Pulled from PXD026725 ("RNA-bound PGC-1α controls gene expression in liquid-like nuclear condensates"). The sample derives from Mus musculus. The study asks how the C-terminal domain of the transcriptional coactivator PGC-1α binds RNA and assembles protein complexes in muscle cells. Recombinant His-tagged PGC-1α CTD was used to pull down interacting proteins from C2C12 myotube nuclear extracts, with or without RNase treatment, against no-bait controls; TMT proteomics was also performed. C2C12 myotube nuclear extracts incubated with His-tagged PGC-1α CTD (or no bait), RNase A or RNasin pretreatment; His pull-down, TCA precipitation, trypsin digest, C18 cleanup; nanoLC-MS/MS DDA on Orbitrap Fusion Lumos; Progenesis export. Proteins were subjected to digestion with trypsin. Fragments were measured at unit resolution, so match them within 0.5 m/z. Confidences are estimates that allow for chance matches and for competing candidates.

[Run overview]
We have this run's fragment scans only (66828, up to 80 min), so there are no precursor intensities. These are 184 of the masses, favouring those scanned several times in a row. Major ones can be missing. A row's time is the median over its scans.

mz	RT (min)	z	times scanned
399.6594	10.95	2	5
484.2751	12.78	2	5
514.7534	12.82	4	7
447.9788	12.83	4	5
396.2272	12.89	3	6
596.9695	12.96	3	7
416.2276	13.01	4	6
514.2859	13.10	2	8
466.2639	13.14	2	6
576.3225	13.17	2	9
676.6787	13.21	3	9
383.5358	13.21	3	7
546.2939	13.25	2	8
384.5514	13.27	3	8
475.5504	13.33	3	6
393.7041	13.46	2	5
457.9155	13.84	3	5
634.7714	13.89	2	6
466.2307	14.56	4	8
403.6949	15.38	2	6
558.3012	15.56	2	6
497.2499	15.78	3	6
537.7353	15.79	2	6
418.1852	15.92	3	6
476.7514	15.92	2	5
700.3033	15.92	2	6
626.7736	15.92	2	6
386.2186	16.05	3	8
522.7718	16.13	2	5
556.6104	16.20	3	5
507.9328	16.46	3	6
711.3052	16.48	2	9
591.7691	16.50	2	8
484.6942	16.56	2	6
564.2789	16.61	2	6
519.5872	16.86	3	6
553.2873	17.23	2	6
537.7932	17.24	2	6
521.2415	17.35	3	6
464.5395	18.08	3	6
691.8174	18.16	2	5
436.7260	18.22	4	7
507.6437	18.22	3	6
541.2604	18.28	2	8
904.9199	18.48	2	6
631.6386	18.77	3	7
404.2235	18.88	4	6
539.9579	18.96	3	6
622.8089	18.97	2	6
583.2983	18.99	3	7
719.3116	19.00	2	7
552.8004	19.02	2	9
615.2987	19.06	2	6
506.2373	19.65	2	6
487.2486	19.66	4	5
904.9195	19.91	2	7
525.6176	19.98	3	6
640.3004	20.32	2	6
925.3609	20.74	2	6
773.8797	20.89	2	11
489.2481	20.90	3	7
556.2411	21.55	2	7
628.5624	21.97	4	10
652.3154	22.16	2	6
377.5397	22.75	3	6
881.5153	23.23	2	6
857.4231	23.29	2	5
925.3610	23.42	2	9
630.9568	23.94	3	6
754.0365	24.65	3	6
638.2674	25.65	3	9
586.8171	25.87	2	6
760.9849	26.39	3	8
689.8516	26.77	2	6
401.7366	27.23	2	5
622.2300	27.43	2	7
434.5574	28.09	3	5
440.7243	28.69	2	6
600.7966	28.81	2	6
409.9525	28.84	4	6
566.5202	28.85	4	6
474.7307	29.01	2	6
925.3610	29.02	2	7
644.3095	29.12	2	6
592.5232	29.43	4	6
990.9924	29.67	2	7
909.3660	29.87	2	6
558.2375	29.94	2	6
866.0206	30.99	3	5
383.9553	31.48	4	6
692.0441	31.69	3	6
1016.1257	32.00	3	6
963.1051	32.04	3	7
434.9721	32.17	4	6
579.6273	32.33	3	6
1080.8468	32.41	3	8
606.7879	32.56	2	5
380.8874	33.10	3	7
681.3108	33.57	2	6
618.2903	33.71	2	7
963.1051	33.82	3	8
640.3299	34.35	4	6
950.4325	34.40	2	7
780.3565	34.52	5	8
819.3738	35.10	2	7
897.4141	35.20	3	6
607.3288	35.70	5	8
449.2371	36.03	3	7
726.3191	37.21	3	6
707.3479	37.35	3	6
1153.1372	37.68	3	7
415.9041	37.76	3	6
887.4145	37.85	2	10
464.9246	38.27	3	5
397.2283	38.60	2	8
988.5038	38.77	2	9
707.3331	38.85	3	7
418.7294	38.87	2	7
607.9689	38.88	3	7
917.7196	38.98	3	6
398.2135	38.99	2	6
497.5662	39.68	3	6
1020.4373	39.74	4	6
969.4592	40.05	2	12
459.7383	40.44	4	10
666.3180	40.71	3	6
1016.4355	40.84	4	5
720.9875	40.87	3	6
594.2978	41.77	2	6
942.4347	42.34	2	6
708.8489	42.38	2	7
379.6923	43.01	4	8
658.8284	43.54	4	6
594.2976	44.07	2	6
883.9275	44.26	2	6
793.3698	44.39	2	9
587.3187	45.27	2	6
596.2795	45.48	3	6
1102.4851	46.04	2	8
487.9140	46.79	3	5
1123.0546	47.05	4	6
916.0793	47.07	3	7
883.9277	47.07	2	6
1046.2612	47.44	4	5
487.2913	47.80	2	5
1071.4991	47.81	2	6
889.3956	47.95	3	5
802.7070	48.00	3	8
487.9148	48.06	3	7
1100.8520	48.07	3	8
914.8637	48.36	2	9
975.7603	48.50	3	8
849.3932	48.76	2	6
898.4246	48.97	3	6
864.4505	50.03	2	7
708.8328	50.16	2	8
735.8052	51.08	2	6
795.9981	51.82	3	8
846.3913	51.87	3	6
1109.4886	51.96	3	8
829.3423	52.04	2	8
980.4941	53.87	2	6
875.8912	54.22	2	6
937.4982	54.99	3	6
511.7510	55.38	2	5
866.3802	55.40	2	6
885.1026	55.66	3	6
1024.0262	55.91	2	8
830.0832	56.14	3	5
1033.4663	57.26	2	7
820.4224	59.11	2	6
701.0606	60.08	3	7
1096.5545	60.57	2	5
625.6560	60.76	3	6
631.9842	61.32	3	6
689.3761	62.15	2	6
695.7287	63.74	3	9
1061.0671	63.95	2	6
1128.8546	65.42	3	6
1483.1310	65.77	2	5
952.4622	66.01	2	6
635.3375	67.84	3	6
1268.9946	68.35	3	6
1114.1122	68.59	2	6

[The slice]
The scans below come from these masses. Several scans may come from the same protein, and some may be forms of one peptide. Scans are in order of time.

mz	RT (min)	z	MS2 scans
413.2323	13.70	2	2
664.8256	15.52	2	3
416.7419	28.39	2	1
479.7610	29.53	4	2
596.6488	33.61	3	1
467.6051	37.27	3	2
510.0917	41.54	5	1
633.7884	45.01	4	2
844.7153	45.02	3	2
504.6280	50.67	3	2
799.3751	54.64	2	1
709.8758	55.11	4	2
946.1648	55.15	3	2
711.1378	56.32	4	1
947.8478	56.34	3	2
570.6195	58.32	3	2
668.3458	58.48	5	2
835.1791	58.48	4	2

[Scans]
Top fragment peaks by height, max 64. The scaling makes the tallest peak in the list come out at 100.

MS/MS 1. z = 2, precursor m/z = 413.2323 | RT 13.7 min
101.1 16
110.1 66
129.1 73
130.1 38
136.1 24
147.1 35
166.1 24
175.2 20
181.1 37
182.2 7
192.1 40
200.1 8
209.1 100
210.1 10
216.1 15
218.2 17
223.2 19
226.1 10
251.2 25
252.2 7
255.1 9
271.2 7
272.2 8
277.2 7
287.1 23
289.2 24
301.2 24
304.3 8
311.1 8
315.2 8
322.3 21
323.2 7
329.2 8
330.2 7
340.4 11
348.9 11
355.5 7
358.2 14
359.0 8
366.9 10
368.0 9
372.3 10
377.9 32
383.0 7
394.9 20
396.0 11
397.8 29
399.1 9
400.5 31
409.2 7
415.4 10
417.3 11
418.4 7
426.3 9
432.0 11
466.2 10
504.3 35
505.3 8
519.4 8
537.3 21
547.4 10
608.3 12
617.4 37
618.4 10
Shortlist:
* AHISQAAK	almost certain, 99%
From: Exosome complex component 10 (Exosc10, P56960)
Interpreted peaks: [(147.1, "y1"), (218.2, "y2"), (289.2, "y3"), (417.3, "y4"), (504.3, "y5"), (617.4, "y6"), (377.9, "y7^2+"), (209.1, "b2"), (322.3, "b3"), (409.2, "b4"), (537.3, "b5"), (608.3, "b6"), (129.1, "y1-H2O"), (200.1, "y2-H2O"), (271.2, "y3-H2O"), (272.2, "y3-NH3"), (304.3, "b3-H2O"), (519.4, "b5-H2O"), (181.1, "a2"), (110.1, "imm H"), (505.3, "y5 13C"), (618.4, "y6 13C")]

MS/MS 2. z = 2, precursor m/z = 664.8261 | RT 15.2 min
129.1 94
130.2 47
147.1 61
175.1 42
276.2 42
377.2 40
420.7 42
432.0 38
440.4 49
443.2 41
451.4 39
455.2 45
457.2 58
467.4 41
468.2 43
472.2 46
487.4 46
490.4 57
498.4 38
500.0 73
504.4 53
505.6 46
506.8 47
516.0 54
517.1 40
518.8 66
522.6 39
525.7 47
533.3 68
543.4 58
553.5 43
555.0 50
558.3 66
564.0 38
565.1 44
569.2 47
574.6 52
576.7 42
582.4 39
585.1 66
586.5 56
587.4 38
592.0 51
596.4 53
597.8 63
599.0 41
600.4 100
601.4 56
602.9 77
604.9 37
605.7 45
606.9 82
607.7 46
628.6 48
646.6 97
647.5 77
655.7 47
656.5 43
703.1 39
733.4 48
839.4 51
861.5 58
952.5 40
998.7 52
Shortlist: unassigned

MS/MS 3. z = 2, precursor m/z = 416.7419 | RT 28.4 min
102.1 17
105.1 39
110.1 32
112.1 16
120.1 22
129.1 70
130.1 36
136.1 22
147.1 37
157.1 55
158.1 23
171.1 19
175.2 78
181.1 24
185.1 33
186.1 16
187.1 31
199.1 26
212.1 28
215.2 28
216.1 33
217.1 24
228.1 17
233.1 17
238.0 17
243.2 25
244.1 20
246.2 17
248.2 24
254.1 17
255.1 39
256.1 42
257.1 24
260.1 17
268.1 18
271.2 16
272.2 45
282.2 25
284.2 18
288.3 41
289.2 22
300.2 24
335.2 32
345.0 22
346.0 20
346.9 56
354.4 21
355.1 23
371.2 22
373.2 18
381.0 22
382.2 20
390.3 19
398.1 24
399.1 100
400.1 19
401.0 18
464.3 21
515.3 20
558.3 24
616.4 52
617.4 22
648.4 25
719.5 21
Shortlist:
* LAALESTK	almost certain, 99%
From: Serine/threonine-protein kinase tousled-like 1 (Tlk1, Q8C0V0)
Interpreted peaks: [(147.1, "y1"), (248.2, "y2"), (335.2, "y3"), (464.3, "y4"), (648.4, "y6"), (719.5, "y7"), (185.1, "b2"), (256.1, "b3"), (129.1, "y1-H2O"), (238.0, "b3-H2O"), (157.1, "a2"), (228.1, "a3")]

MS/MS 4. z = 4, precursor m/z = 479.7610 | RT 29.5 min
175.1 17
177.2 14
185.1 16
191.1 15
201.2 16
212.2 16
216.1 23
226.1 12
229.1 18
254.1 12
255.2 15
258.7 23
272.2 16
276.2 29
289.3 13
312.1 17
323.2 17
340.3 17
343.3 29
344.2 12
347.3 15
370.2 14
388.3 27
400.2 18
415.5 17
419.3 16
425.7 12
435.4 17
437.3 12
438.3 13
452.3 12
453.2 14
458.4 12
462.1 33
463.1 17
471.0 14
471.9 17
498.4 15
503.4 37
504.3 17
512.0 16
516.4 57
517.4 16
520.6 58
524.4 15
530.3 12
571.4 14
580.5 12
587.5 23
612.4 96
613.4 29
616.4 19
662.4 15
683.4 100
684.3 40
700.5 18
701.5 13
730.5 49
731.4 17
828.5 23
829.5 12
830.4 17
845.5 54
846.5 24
Shortlist:
* SKPSSQFDPNKLAPSGKK	almost certain, 99%
From: Exosome complex component 10 (Exosc10, P56960)
Interpreted peaks: [(419.3, "y4"), (516.4, "y5"), (587.5, "y6"), (700.5, "y7"), (828.5, "y8"), (471.9, "y9^2+"), (520.6, "y10^2+"), (216.1, "b2"), (400.2, "b4"), (517.4, "y5 13C"), (829.5, "y8 13C")]

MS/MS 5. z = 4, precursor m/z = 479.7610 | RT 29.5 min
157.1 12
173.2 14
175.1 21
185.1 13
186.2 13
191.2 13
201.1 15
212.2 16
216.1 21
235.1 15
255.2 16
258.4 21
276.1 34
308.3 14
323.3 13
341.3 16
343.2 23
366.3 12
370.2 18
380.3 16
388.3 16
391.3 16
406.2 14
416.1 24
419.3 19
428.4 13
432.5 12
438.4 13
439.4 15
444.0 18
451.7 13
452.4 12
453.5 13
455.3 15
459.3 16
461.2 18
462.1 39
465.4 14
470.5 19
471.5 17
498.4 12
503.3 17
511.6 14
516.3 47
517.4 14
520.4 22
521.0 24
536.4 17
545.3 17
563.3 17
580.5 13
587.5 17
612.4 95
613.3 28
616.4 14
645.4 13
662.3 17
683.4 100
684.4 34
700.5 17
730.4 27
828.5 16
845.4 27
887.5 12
Same precursor as scan 4 and at about the same time. Recurring here: scan 4's b2, y4, y5, y6, y7, y8 and y10^2+.
Shortlist:
* SKPSSQFDPNKLAPSGKK	almost certain, 99%
From: Exosome complex component 10 (Exosc10, P56960)
Interpreted peaks: [(419.3, "y4"), (516.3, "y5"), (587.5, "y6"), (700.5, "y7"), (828.5, "y8"), (520.4, "y10^2+"), (216.1, "b2"), (308.3, "b6^2+"), (439.4, "b8^2+"), (498.4, "y5-H2O"), (683.4, "y7-NH3"), (517.4, "y5 13C"), (684.4, "y7-NH3 13C")]

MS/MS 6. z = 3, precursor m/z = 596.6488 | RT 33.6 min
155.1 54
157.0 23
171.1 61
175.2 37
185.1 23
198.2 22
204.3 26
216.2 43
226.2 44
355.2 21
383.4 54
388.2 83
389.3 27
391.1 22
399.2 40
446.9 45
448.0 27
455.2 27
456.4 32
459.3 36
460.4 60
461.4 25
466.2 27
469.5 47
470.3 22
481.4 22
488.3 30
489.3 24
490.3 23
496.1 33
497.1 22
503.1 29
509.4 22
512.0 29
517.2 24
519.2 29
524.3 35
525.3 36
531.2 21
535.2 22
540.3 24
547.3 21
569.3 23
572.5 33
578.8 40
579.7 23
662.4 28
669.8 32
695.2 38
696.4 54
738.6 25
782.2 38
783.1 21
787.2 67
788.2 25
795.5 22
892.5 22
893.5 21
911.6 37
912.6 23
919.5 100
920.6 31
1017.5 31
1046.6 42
Compared with scan 4, this peptide measures about 128.09 Da lighter. Recurring here: scan 4's b2. Shifted by that mass, divided by the ion's charge: scan 4's y5 to 388.2 (y4 here), y6 to 459.3 (y5 here), y7 to 572.5 (y6 here), y10^2+ to 456.4 (y9^2+ here).
Shortlist:
* SKPSSQFDPNKLAPSGK	almost certain, 99%
From: Exosome complex component 10 (Exosc10, P56960)
Interpreted peaks: [(204.3, "y2"), (388.2, "y4"), (459.3, "y5"), (572.5, "y6"), (911.6, "y9"), (456.4, "y9^2+"), (695.2, "y13^2+"), (738.6, "y14^2+"), (787.2, "y15^2+"), (525.3, "y15^3+"), (216.2, "b2"), (157.0, "b3^2+"), (198.2, "b2-H2O"), (389.3, "y4 13C"), (912.6, "y9 13C")]

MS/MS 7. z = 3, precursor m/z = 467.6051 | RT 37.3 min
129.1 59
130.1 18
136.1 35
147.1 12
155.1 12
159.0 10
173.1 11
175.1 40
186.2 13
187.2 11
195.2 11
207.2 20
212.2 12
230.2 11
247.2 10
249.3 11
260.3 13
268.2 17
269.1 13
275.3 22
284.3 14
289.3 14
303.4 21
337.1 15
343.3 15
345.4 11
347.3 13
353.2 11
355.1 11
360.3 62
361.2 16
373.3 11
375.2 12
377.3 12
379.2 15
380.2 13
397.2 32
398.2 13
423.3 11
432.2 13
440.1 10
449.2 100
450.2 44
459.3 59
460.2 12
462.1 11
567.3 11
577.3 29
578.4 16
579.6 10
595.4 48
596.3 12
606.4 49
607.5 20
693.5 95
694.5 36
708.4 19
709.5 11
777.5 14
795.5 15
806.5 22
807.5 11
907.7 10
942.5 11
Shortlist:
* KGGPGPTLSFVGKR	almost certain, 99%
From: Telomerase RNA component interacting RNase (Trir, Q9D735)
Interpreted peaks: [(175.1, "y1"), (360.3, "y3"), (459.3, "y4"), (230.2, "y4^2+"), (606.4, "y5"), (693.5, "y6"), (347.3, "y6^2+"), (806.5, "y7"), (907.7, "y8"), (186.2, "b2"), (397.2, "b5"), (595.4, "b7"), (708.4, "b8"), (795.5, "b9"), (942.5, "b10"), (343.3, "y3-NH3"), (379.2, "b5-H2O"), (577.3, "b7-H2O"), (777.5, "b9-H2O"), (361.2, "y3 13C"), (460.2, "y4 13C"), (596.3, "b7 13C"), (607.5, "y5 13C"), (694.5, "y6 13C"), (709.5, "b8 13C"), (807.5, "y7 13C")]

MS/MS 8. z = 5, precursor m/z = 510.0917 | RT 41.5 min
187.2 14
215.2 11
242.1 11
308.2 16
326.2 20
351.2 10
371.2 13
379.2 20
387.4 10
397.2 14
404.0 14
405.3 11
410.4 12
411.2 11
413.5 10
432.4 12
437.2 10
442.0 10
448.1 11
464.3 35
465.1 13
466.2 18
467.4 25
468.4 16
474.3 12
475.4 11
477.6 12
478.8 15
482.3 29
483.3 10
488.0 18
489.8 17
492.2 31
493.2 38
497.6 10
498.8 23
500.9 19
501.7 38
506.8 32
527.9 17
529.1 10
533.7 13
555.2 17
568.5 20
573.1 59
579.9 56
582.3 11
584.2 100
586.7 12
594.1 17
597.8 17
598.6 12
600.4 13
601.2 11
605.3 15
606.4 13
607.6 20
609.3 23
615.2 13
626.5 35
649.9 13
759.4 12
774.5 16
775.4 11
Shortlist: no confident match

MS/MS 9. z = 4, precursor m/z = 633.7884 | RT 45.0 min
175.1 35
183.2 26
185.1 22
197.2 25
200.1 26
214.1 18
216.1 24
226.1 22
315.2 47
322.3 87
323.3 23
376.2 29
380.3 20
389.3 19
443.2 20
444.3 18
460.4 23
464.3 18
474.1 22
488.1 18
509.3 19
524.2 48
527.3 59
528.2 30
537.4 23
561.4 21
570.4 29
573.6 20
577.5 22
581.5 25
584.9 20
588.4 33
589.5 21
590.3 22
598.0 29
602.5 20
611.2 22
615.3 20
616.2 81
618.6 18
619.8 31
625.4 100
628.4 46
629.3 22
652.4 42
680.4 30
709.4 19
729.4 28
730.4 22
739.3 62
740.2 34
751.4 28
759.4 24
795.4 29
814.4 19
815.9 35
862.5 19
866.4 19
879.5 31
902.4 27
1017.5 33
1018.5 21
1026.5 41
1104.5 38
Shortlist:
* AKDPDPPGKDFSPYDYSQSDFR	almost certain, 99%
From: Exosome complex component 10 (Exosc10, P56960)
Interpreted peaks: [(175.1, "y1"), (322.3, "y2"), (524.2, "y4"), (652.4, "y5"), (739.3, "y6"), (902.4, "y7"), (1017.5, "y8"), (200.1, "b2"), (315.2, "b3"), (527.3, "b5"), (584.9, "b11^2+"), (628.4, "b12^2+"), (815.9, "b15^2+"), (183.2, "b2-NH3"), (509.3, "b5-H2O or y8^2+"), (740.2, "y6 13C"), (1018.5, "y8 13C")]

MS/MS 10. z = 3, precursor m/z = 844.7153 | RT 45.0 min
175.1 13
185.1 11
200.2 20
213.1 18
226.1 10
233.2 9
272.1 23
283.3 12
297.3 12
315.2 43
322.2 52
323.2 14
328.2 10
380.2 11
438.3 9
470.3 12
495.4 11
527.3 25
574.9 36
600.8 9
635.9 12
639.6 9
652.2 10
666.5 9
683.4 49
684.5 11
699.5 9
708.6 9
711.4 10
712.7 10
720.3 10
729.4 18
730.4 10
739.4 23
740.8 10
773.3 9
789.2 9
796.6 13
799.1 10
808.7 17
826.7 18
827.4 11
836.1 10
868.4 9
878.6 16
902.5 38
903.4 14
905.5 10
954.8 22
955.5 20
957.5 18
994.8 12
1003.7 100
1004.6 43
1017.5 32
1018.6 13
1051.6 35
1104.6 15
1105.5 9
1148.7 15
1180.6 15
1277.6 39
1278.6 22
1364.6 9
The same neutral mass as scan 9, in a different charge state and at about the same time. Recurring here: that scan's b3, b5, y1, y2, y5, y6, y7 and y8.
Shortlist:
* AKDPDPPGKDFSPYDYSQSDFR	almost certain, 99%
From: Exosome complex component 10 (Exosc10, P56960)
Interpreted peaks: [(175.1, "y1"), (322.2, "y2"), (652.2, "y5"), (739.4, "y6"), (902.5, "y7"), (1017.5, "y8"), (1180.6, "y9"), (1277.6, "y10"), (639.6, "y10^2+"), (1364.6, "y11"), (1003.7, "y17^2+"), (200.2, "b2"), (315.2, "b3"), (527.3, "b5"), (297.3, "b3-H2O"), (903.4, "y7 13C"), (1018.6, "y8 13C"), (1278.6, "y10 13C")]

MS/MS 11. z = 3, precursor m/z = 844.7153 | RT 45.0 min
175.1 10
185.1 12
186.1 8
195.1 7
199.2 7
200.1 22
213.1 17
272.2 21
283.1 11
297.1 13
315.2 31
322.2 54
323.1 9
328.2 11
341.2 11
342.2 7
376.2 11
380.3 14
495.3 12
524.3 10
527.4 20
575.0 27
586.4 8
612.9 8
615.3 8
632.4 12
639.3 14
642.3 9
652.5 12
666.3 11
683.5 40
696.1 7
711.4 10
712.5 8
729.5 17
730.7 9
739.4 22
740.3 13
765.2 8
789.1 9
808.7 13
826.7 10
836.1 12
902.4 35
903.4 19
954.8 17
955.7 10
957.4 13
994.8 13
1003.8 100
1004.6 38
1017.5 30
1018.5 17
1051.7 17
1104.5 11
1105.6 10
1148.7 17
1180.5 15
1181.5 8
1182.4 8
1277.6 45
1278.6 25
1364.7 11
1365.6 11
Same precursor as scan 10 and at about the same time. The peaks in common include that scan's y6, y7, y8, y9, y10, y10^2+, y11 and y17^2+.
Shortlist:
* AKDPDPPGKDFSPYDYSQSDFR	almost certain, 99%
From: Exosome complex component 10 (Exosc10, P56960)
Interpreted peaks: [(175.1, "y1"), (322.2, "y2"), (524.3, "y4"), (652.5, "y5"), (739.4, "y6"), (902.4, "y7"), (1017.5, "y8"), (1180.5, "y9"), (1277.6, "y10"), (639.3, "y10^2+"), (1364.7, "y11"), (1003.8, "y17^2+"), (200.1, "b2"), (315.2, "b3"), (527.4, "b5"), (297.1, "b3-H2O"), (740.3, "y6 13C"), (903.4, "y7 13C"), (1018.5, "y8 13C"), (1181.5, "y9 13C"), (1278.6, "y10 13C"), (1365.6, "y11 13C")]

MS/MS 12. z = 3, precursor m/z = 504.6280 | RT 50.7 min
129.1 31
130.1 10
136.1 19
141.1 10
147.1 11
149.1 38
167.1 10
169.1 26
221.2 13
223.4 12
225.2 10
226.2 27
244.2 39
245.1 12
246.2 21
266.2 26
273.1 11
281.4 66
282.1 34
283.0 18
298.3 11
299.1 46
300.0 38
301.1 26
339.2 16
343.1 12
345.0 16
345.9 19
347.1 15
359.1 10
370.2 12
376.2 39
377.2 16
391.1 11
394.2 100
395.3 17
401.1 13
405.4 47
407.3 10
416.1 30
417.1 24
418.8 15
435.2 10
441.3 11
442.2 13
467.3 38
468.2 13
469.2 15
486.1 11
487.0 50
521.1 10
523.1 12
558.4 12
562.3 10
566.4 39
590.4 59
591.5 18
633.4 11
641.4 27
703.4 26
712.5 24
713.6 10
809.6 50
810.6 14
Shortlist:
* HQQPVLPAGLQVPK	almost certain, 99%
From: Exosome complex component 10 (Exosc10, P56960)
Interpreted peaks: [(147.1, "y1"), (244.2, "y2"), (641.4, "y6"), (712.5, "y7"), (809.6, "y8"), (405.4, "y8^2+"), (266.2, "b2"), (394.2, "b3"), (246.2, "b4^2+"), (590.4, "b5"), (703.4, "b6"), (129.1, "y1-H2O"), (226.2, "y2-H2O"), (566.4, "y5-H2O"), (562.3, "a5"), (395.3, "b3 13C"), (591.5, "b5 13C"), (713.6, "y7 13C"), (810.6, "y8 13C")]

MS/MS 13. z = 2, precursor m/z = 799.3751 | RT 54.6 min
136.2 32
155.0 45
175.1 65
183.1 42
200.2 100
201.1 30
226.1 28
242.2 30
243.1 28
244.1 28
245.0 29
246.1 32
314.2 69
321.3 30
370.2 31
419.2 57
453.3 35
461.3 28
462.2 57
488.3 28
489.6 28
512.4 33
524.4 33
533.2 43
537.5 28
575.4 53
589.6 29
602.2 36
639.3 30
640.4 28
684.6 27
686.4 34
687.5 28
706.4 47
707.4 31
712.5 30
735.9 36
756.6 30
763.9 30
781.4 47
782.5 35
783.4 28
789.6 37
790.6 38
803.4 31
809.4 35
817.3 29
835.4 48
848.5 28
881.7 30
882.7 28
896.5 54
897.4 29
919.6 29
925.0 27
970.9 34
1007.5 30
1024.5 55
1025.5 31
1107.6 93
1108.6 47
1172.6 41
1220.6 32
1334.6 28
Shortlist:
* AQNIM[+15.9949]QSFENPFR	almost certain, 99%
From: Exosome complex component 10 (Exosc10, P56960)
Interpreted peaks: [(175.1, "y1"), (419.2, "y3"), (533.2, "y4"), (809.4, "y6"), (896.5, "y7"), (1024.5, "y8"), (763.9, "y12^2+"), (200.2, "b2"), (314.2, "b3"), (183.1, "b2-NH3"), (790.6, "precursor-H2O^2+"), (897.4, "y7 13C"), (1025.5, "y8 13C")]

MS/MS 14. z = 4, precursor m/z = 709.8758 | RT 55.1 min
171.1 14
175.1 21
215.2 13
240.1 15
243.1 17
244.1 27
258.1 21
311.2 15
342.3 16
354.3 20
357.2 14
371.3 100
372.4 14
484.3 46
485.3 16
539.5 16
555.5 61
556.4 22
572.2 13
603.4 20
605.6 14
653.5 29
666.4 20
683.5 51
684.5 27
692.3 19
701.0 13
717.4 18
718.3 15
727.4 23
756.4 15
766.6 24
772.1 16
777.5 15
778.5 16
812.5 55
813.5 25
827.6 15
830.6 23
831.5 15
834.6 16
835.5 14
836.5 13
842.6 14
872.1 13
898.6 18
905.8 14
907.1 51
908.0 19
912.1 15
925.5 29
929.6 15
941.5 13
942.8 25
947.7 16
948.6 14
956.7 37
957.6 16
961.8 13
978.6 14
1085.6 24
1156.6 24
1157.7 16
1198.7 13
Shortlist:
* VAEQTAAREEAKEEAAAGVLEQAIPVR	almost certain, 99%
From: Exosome complex component 10 (Exosc10, P56960)
Interpreted peaks: [(175.1, "y1"), (371.3, "y3"), (484.3, "y4"), (555.5, "y5"), (683.5, "y6"), (342.3, "y6^2+"), (812.5, "y7"), (925.5, "y8"), (171.1, "b2"), (827.6, "b8"), (1085.6, "b10"), (1156.6, "b11"), (772.1, "b14^2+"), (907.1, "b18^2+"), (956.7, "b19^2+"), (354.3, "y3-NH3"), (666.4, "y6-NH3"), (372.4, "y3 13C"), (485.3, "y4 13C"), (556.4, "y5 13C"), (684.5, "y6 13C"), (813.5, "y7 13C"), (1157.7, "b11 13C")]

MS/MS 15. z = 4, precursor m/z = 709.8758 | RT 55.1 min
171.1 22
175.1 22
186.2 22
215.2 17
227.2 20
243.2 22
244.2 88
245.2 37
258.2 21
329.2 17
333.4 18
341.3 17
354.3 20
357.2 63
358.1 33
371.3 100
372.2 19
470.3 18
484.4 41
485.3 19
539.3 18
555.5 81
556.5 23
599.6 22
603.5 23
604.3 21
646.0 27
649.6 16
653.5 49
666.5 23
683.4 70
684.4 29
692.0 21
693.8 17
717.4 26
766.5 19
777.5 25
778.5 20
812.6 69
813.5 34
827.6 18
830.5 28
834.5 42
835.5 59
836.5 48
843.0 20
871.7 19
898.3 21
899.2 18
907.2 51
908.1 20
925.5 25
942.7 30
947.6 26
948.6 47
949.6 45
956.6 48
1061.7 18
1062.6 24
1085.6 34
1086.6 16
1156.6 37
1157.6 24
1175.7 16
Same precursor as scan 14 and at about the same time. Shared peaks include that scan's b18^2+, y1, y3, y4, y5, y6, y7 and y8.
Shortlist:
* VAEQTAAREEAKEEAAAGVLEQAIPVR	almost certain, 99%
From: Exosome complex component 10 (Exosc10, P56960)
Interpreted peaks: [(175.1, "y1"), (371.3, "y3"), (186.2, "y3^2+"), (484.4, "y4"), (555.5, "y5"), (683.4, "y6"), (812.6, "y7"), (925.5, "y8"), (171.1, "b2"), (827.6, "b8"), (1085.6, "b10"), (1156.6, "b11"), (843.0, "b16^2+"), (907.2, "b18^2+"), (354.3, "y3-NH3"), (666.5, "y6-NH3"), (898.3, "b18-H2O^2+"), (947.6, "b19-H2O^2+"), (956.6, "b19^2+ or b9"), (372.2, "y3 13C"), (556.5, "y5 13C"), (684.4, "y6 13C"), (813.5, "y7 13C"), (1086.6, "b10 13C"), (1157.6, "b11 13C")]

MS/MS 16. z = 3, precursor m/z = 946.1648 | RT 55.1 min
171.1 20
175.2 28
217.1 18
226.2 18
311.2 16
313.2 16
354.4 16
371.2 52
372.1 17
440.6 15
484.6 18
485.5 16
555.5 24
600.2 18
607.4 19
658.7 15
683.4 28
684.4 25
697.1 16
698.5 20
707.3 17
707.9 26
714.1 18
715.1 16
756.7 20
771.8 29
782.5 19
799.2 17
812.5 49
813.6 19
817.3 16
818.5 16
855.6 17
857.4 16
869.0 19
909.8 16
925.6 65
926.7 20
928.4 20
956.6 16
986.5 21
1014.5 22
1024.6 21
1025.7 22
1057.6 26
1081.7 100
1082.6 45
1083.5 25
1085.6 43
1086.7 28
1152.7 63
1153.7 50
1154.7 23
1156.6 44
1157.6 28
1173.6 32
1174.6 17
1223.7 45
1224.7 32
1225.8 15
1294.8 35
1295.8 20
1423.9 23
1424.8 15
Same neutral mass as scan 14, in a different charge state and at about the same time. Recurring here: that scan's b11, b14^2+, y1, y3, y5, y6, y7 and y8.
Shortlist:
* VAEQTAAREEAKEEAAAGVLEQAIPVR	almost certain, 99%
From: Exosome complex component 10 (Exosc10, P56960)
Interpreted peaks: [(175.2, "y1"), (371.2, "y3"), (555.5, "y5"), (683.4, "y6"), (812.5, "y7"), (925.6, "y8"), (1024.6, "y9"), (1081.7, "y10"), (1152.7, "y11"), (1223.7, "y12"), (1294.8, "y13"), (1423.9, "y14"), (171.1, "b2"), (600.2, "b6"), (1085.6, "b10"), (1156.6, "b11"), (707.3, "b13^2+"), (771.8, "b14^2+"), (698.5, "b13-H2O^2+"), (1057.6, "a10"), (956.6, "b9 or b19^2+"), (372.1, "y3 13C"), (813.6, "y7 13C"), (926.7, "y8 13C"), (1082.6, "y10 13C"), (1086.7, "b10 13C"), (1153.7, "y11 13C"), (1157.6, "b11 13C"), (1224.7, "y12 13C"), (1295.8, "y13 13C"), (1424.8, "y14 13C")]

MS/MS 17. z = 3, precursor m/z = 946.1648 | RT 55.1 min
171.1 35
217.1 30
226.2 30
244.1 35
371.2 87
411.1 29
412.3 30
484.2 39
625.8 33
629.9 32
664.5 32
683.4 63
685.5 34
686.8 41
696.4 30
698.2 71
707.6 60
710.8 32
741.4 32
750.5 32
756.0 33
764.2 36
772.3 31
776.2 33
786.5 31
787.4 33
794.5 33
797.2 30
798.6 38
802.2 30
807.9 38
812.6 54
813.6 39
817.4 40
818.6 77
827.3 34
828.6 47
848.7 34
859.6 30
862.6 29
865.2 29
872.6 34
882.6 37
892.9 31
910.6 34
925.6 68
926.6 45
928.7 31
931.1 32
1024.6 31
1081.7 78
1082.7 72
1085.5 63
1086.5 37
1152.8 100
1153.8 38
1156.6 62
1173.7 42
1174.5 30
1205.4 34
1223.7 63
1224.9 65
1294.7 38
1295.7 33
Same precursor as scan 16 and at about the same time. The peaks in common include that scan's y6, y7, y8, y9, y10, y11, y12 and y13.
Shortlist:
* VAEQTAAREEAKEEAAAGVLEQAIPVR	almost certain, 99%
From: Exosome complex component 10 (Exosc10, P56960)
Interpreted peaks: [(371.2, "y3"), (484.2, "y4"), (683.4, "y6"), (812.6, "y7"), (925.6, "y8"), (1024.6, "y9"), (1081.7, "y10"), (1152.8, "y11"), (1223.7, "y12"), (1294.7, "y13"), (1205.4, "y23^2+"), (171.1, "b2"), (1085.5, "b10"), (1156.6, "b11"), (707.6, "b13^2+"), (772.3, "b14^2+"), (807.9, "b15^2+"), (411.1, "b4-NH3"), (926.6, "y8 13C"), (1086.5, "b10 13C"), (1153.8, "y11 13C"), (1295.7, "y13 13C")]

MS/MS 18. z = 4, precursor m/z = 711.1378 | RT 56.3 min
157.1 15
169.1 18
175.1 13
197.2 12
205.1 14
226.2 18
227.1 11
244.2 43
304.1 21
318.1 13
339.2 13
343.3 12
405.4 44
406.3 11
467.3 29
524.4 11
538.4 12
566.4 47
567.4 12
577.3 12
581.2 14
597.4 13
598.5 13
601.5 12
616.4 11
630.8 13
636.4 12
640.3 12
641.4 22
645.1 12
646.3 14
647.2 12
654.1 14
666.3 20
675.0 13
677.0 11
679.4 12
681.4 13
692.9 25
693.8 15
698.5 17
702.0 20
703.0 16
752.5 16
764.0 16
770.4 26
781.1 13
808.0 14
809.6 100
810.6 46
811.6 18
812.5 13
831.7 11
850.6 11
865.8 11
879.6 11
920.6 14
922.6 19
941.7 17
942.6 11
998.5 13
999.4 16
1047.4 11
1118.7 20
Against scan 12, the neutral mass is about 1329.66 Da heavier. The peaks in common include scan 12's y2, y6, y8 and y8^2+.
Shortlist:
* VGM[+15.9949]LLDEASGVNKHQQPVLPAGLQVPK	highly likely, 90%
From: Exosome complex component 10 (Exosc10, P56960)
Interpreted peaks: [(244.2, "y2"), (343.3, "y3"), (641.4, "y6"), (809.6, "y8"), (405.4, "y8^2+"), (922.6, "y9"), (1118.7, "y11"), (999.4, "y19^2+"), (157.1, "b2"), (304.1, "b3"), (226.2, "y2-H2O"), (566.4, "y5-H2O"), (810.6, "y8 13C")]

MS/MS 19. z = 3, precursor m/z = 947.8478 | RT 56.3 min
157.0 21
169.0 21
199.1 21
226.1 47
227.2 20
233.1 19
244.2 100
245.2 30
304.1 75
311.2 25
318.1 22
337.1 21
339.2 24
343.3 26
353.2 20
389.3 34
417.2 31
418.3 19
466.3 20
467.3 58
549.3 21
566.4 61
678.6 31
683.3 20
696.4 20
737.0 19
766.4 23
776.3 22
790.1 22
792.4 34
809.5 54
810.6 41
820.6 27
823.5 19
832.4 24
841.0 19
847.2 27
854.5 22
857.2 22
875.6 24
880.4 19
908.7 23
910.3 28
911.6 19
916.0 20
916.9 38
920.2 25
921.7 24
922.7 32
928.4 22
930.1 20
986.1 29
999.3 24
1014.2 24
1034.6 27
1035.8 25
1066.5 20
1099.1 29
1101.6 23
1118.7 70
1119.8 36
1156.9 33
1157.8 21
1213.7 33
Same neutral mass as scan 18, at another charge and at about the same time. The peaks in common include that scan's b2, b3, y2, y3, y8, y9, y11 and y19^2+.
Shortlist:
* VGM[+15.9949]LLDEASGVNKHQQPVLPAGLQVPK	almost certain, 99%
From: Exosome complex component 10 (Exosc10, P56960)
Interpreted peaks: [(244.2, "y2"), (343.3, "y3"), (809.5, "y8"), (922.7, "y9"), (1118.7, "y11"), (820.6, "y15^2+"), (999.3, "y19^2+"), (1034.6, "y20^2+"), (1099.1, "y21^2+"), (1156.9, "y22^2+"), (157.0, "b2"), (304.1, "b3"), (417.2, "b4"), (678.6, "b19^3+"), (226.1, "y2-H2O"), (566.4, "y5-H2O"), (1119.8, "y11 13C")]

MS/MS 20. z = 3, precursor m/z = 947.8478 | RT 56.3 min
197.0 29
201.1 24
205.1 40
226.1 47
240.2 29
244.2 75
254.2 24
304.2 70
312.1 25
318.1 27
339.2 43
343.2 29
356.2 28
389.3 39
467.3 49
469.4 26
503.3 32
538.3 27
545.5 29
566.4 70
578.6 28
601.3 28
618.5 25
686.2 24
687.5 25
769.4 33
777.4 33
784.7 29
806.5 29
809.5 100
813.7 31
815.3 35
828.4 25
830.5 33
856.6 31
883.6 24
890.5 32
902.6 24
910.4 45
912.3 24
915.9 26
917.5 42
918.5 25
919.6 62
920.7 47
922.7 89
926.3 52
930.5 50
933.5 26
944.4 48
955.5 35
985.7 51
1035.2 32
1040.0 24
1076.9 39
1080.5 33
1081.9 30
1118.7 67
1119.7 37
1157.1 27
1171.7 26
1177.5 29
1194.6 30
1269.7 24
The same precursor as scan 19 and at about the same time. Shared peaks include that scan's b3, y2, y3, y8, y9, y11 and y22^2+.
Shortlist:
* VGM[+15.9949]LLDEASGVNKHQQPVLPAGLQVPK	highly likely, 90%
From: Exosome complex component 10 (Exosc10, P56960)
Interpreted peaks: [(244.2, "y2"), (343.2, "y3"), (809.5, "y8"), (922.7, "y9"), (1118.7, "y11"), (618.5, "y17^3+"), (955.5, "y18^2+"), (1157.1, "y22^2+"), (1269.7, "y24^2+"), (304.2, "b3"), (226.1, "y2-H2O"), (566.4, "y5-H2O"), (1119.7, "y11 13C")]

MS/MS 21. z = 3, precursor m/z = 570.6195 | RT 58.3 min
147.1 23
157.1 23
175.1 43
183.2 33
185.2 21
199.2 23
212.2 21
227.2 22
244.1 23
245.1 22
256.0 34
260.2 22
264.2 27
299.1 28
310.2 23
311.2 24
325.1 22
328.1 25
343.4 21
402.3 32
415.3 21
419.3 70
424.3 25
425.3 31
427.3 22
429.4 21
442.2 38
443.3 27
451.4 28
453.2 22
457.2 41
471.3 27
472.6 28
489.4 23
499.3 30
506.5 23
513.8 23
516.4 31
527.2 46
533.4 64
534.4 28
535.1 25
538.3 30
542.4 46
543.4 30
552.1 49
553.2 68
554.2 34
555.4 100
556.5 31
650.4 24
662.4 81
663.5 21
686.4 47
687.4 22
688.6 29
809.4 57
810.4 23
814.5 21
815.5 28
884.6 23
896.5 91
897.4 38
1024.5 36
Compared with scan 13, this peptide measures about 112.10 Da heavier. The peaks in common include scan 13's y1, y3, y4, y6, y7 and y8.
Shortlist:
* KAQNIMQSFENPFR	almost certain, 99%
From: Exosome complex component 10 (Exosc10, P56960)
Interpreted peaks: [(175.1, "y1"), (419.3, "y3"), (533.4, "y4"), (662.4, "y5"), (809.4, "y6"), (896.5, "y7"), (1024.5, "y8"), (328.1, "b3"), (442.2, "b4"), (555.4, "b5"), (686.4, "b6"), (814.5, "b7"), (451.4, "b8^2+"), (157.1, "y1-H2O"), (310.2, "b3-H2O"), (311.2, "b3-NH3"), (424.3, "b4-H2O"), (534.4, "y4 13C"), (556.5, "b5 13C"), (663.5, "y5 13C"), (687.4, "b6 13C"), (810.4, "y6 13C"), (897.4, "y7 13C")]

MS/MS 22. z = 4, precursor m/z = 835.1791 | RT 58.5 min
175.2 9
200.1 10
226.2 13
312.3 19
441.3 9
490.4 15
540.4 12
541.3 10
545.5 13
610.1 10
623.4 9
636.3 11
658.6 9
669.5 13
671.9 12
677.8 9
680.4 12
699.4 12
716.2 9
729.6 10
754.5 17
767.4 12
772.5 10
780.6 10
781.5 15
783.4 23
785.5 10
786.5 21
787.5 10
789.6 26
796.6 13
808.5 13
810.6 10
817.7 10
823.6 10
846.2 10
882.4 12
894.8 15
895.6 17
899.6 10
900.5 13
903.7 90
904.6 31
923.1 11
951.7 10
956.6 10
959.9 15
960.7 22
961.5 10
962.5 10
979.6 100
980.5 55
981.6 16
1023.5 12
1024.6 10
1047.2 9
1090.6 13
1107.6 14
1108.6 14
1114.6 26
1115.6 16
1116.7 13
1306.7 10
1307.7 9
Shortlist:
* FVDRQKEVNENFAIDLIAQQPVNEVEHR	almost certain, 99%
From: NADH dehydrogenase [ubiquinone] iron-sulfur protein 6, mitochondrial (Ndufs6, P52503)
Interpreted peaks: [(175.2, "y1"), (312.3, "y2"), (441.3, "y3"), (540.4, "y4"), (669.5, "y5"), (783.4, "y6"), (882.4, "y7"), (979.6, "y8"), (1107.6, "y9"), (1306.7, "y11"), (1047.2, "y18^2+"), (623.4, "b10^2+"), (680.4, "b11^2+"), (789.6, "b13^2+"), (846.2, "b14^2+"), (903.7, "b15^2+"), (962.5, "y8-NH3"), (1090.6, "y9-NH3"), (490.4, "a4 or y8^2+"), (980.5, "y8 13C"), (1307.7, "y11 13C")]

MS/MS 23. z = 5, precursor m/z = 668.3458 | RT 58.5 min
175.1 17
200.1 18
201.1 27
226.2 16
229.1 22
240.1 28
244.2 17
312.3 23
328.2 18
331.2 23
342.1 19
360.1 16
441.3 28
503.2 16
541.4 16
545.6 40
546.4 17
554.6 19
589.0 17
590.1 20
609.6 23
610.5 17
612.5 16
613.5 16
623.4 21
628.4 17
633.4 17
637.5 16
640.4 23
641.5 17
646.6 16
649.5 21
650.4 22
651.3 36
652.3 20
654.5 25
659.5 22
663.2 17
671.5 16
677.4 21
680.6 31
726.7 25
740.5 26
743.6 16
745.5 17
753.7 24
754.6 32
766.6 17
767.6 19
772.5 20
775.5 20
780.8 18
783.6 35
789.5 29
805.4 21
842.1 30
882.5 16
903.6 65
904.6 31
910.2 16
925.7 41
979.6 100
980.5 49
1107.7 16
The same neutral mass as scan 22, at another charge and at about the same time. Recurring here: that scan's b13^2+, y1, y2, y3, y6, y7, y8 and y9.
Shortlist:
* FVDRQKEVNENFAIDLIAQQPVNEVEHR	almost certain, 99%
From: NADH dehydrogenase [ubiquinone] iron-sulfur protein 6, mitochondrial (Ndufs6, P52503)
Interpreted peaks: [(175.1, "y1"), (312.3, "y2"), (441.3, "y3"), (783.6, "y6"), (882.5, "y7"), (979.6, "y8"), (1107.7, "y9"), (554.6, "y9^2+"), (680.6, "b11^2+"), (789.5, "b13^2+"), (903.6, "b15^2+ or b7"), (980.5, "y8 13C")]

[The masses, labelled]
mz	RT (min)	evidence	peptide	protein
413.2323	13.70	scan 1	AHISQAAK	Exosc10
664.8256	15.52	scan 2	unknown	-
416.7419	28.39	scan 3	LAALESTK	Tlk1
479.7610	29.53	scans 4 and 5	SKPSSQFDPNKLAPSGKK	Exosc10
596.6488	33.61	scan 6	SKPSSQFDPNKLAPSGK	Exosc10
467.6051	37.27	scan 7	KGGPGPTLSFVGKR	Trir
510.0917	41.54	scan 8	unknown	-
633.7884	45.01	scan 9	AKDPDPPGKDFSPYDYSQSDFR	Exosc10
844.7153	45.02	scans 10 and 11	AKDPDPPGKDFSPYDYSQSDFR	Exosc10
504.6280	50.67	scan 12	HQQPVLPAGLQVPK	Exosc10
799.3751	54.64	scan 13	AQNIM[+15.9949]QSFENPFR	Exosc10
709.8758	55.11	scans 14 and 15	VAEQTAAREEAKEEAAAGVLEQAIPVR	Exosc10
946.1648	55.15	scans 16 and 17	VAEQTAAREEAKEEAAAGVLEQAIPVR	Exosc10
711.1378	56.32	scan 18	VGM[+15.9949]LLDEASGVNKHQQPVLPAGLQVPK	Exosc10
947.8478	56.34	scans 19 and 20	VGM[+15.9949]LLDEASGVNKHQQPVLPAGLQVPK	Exosc10
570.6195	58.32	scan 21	KAQNIMQSFENPFR	Exosc10
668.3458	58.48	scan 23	FVDRQKEVNENFAIDLIAQQPVNEVEHR	Ndufs6
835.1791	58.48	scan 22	FVDRQKEVNENFAIDLIAQQPVNEVEHR	Ndufs6

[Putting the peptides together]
- Scans 1, 4, 5, 6, 9, 10, 11, 12, 13, 14, 15, 16, 17, 18, 19, 20 and 21: 9 peptides of Exosome complex component 10 (Exosc10, P56960). These scans cover residues 124-150, 680-693, 703-710, 744-770, 807-828 and 836-853 of its 887 residues.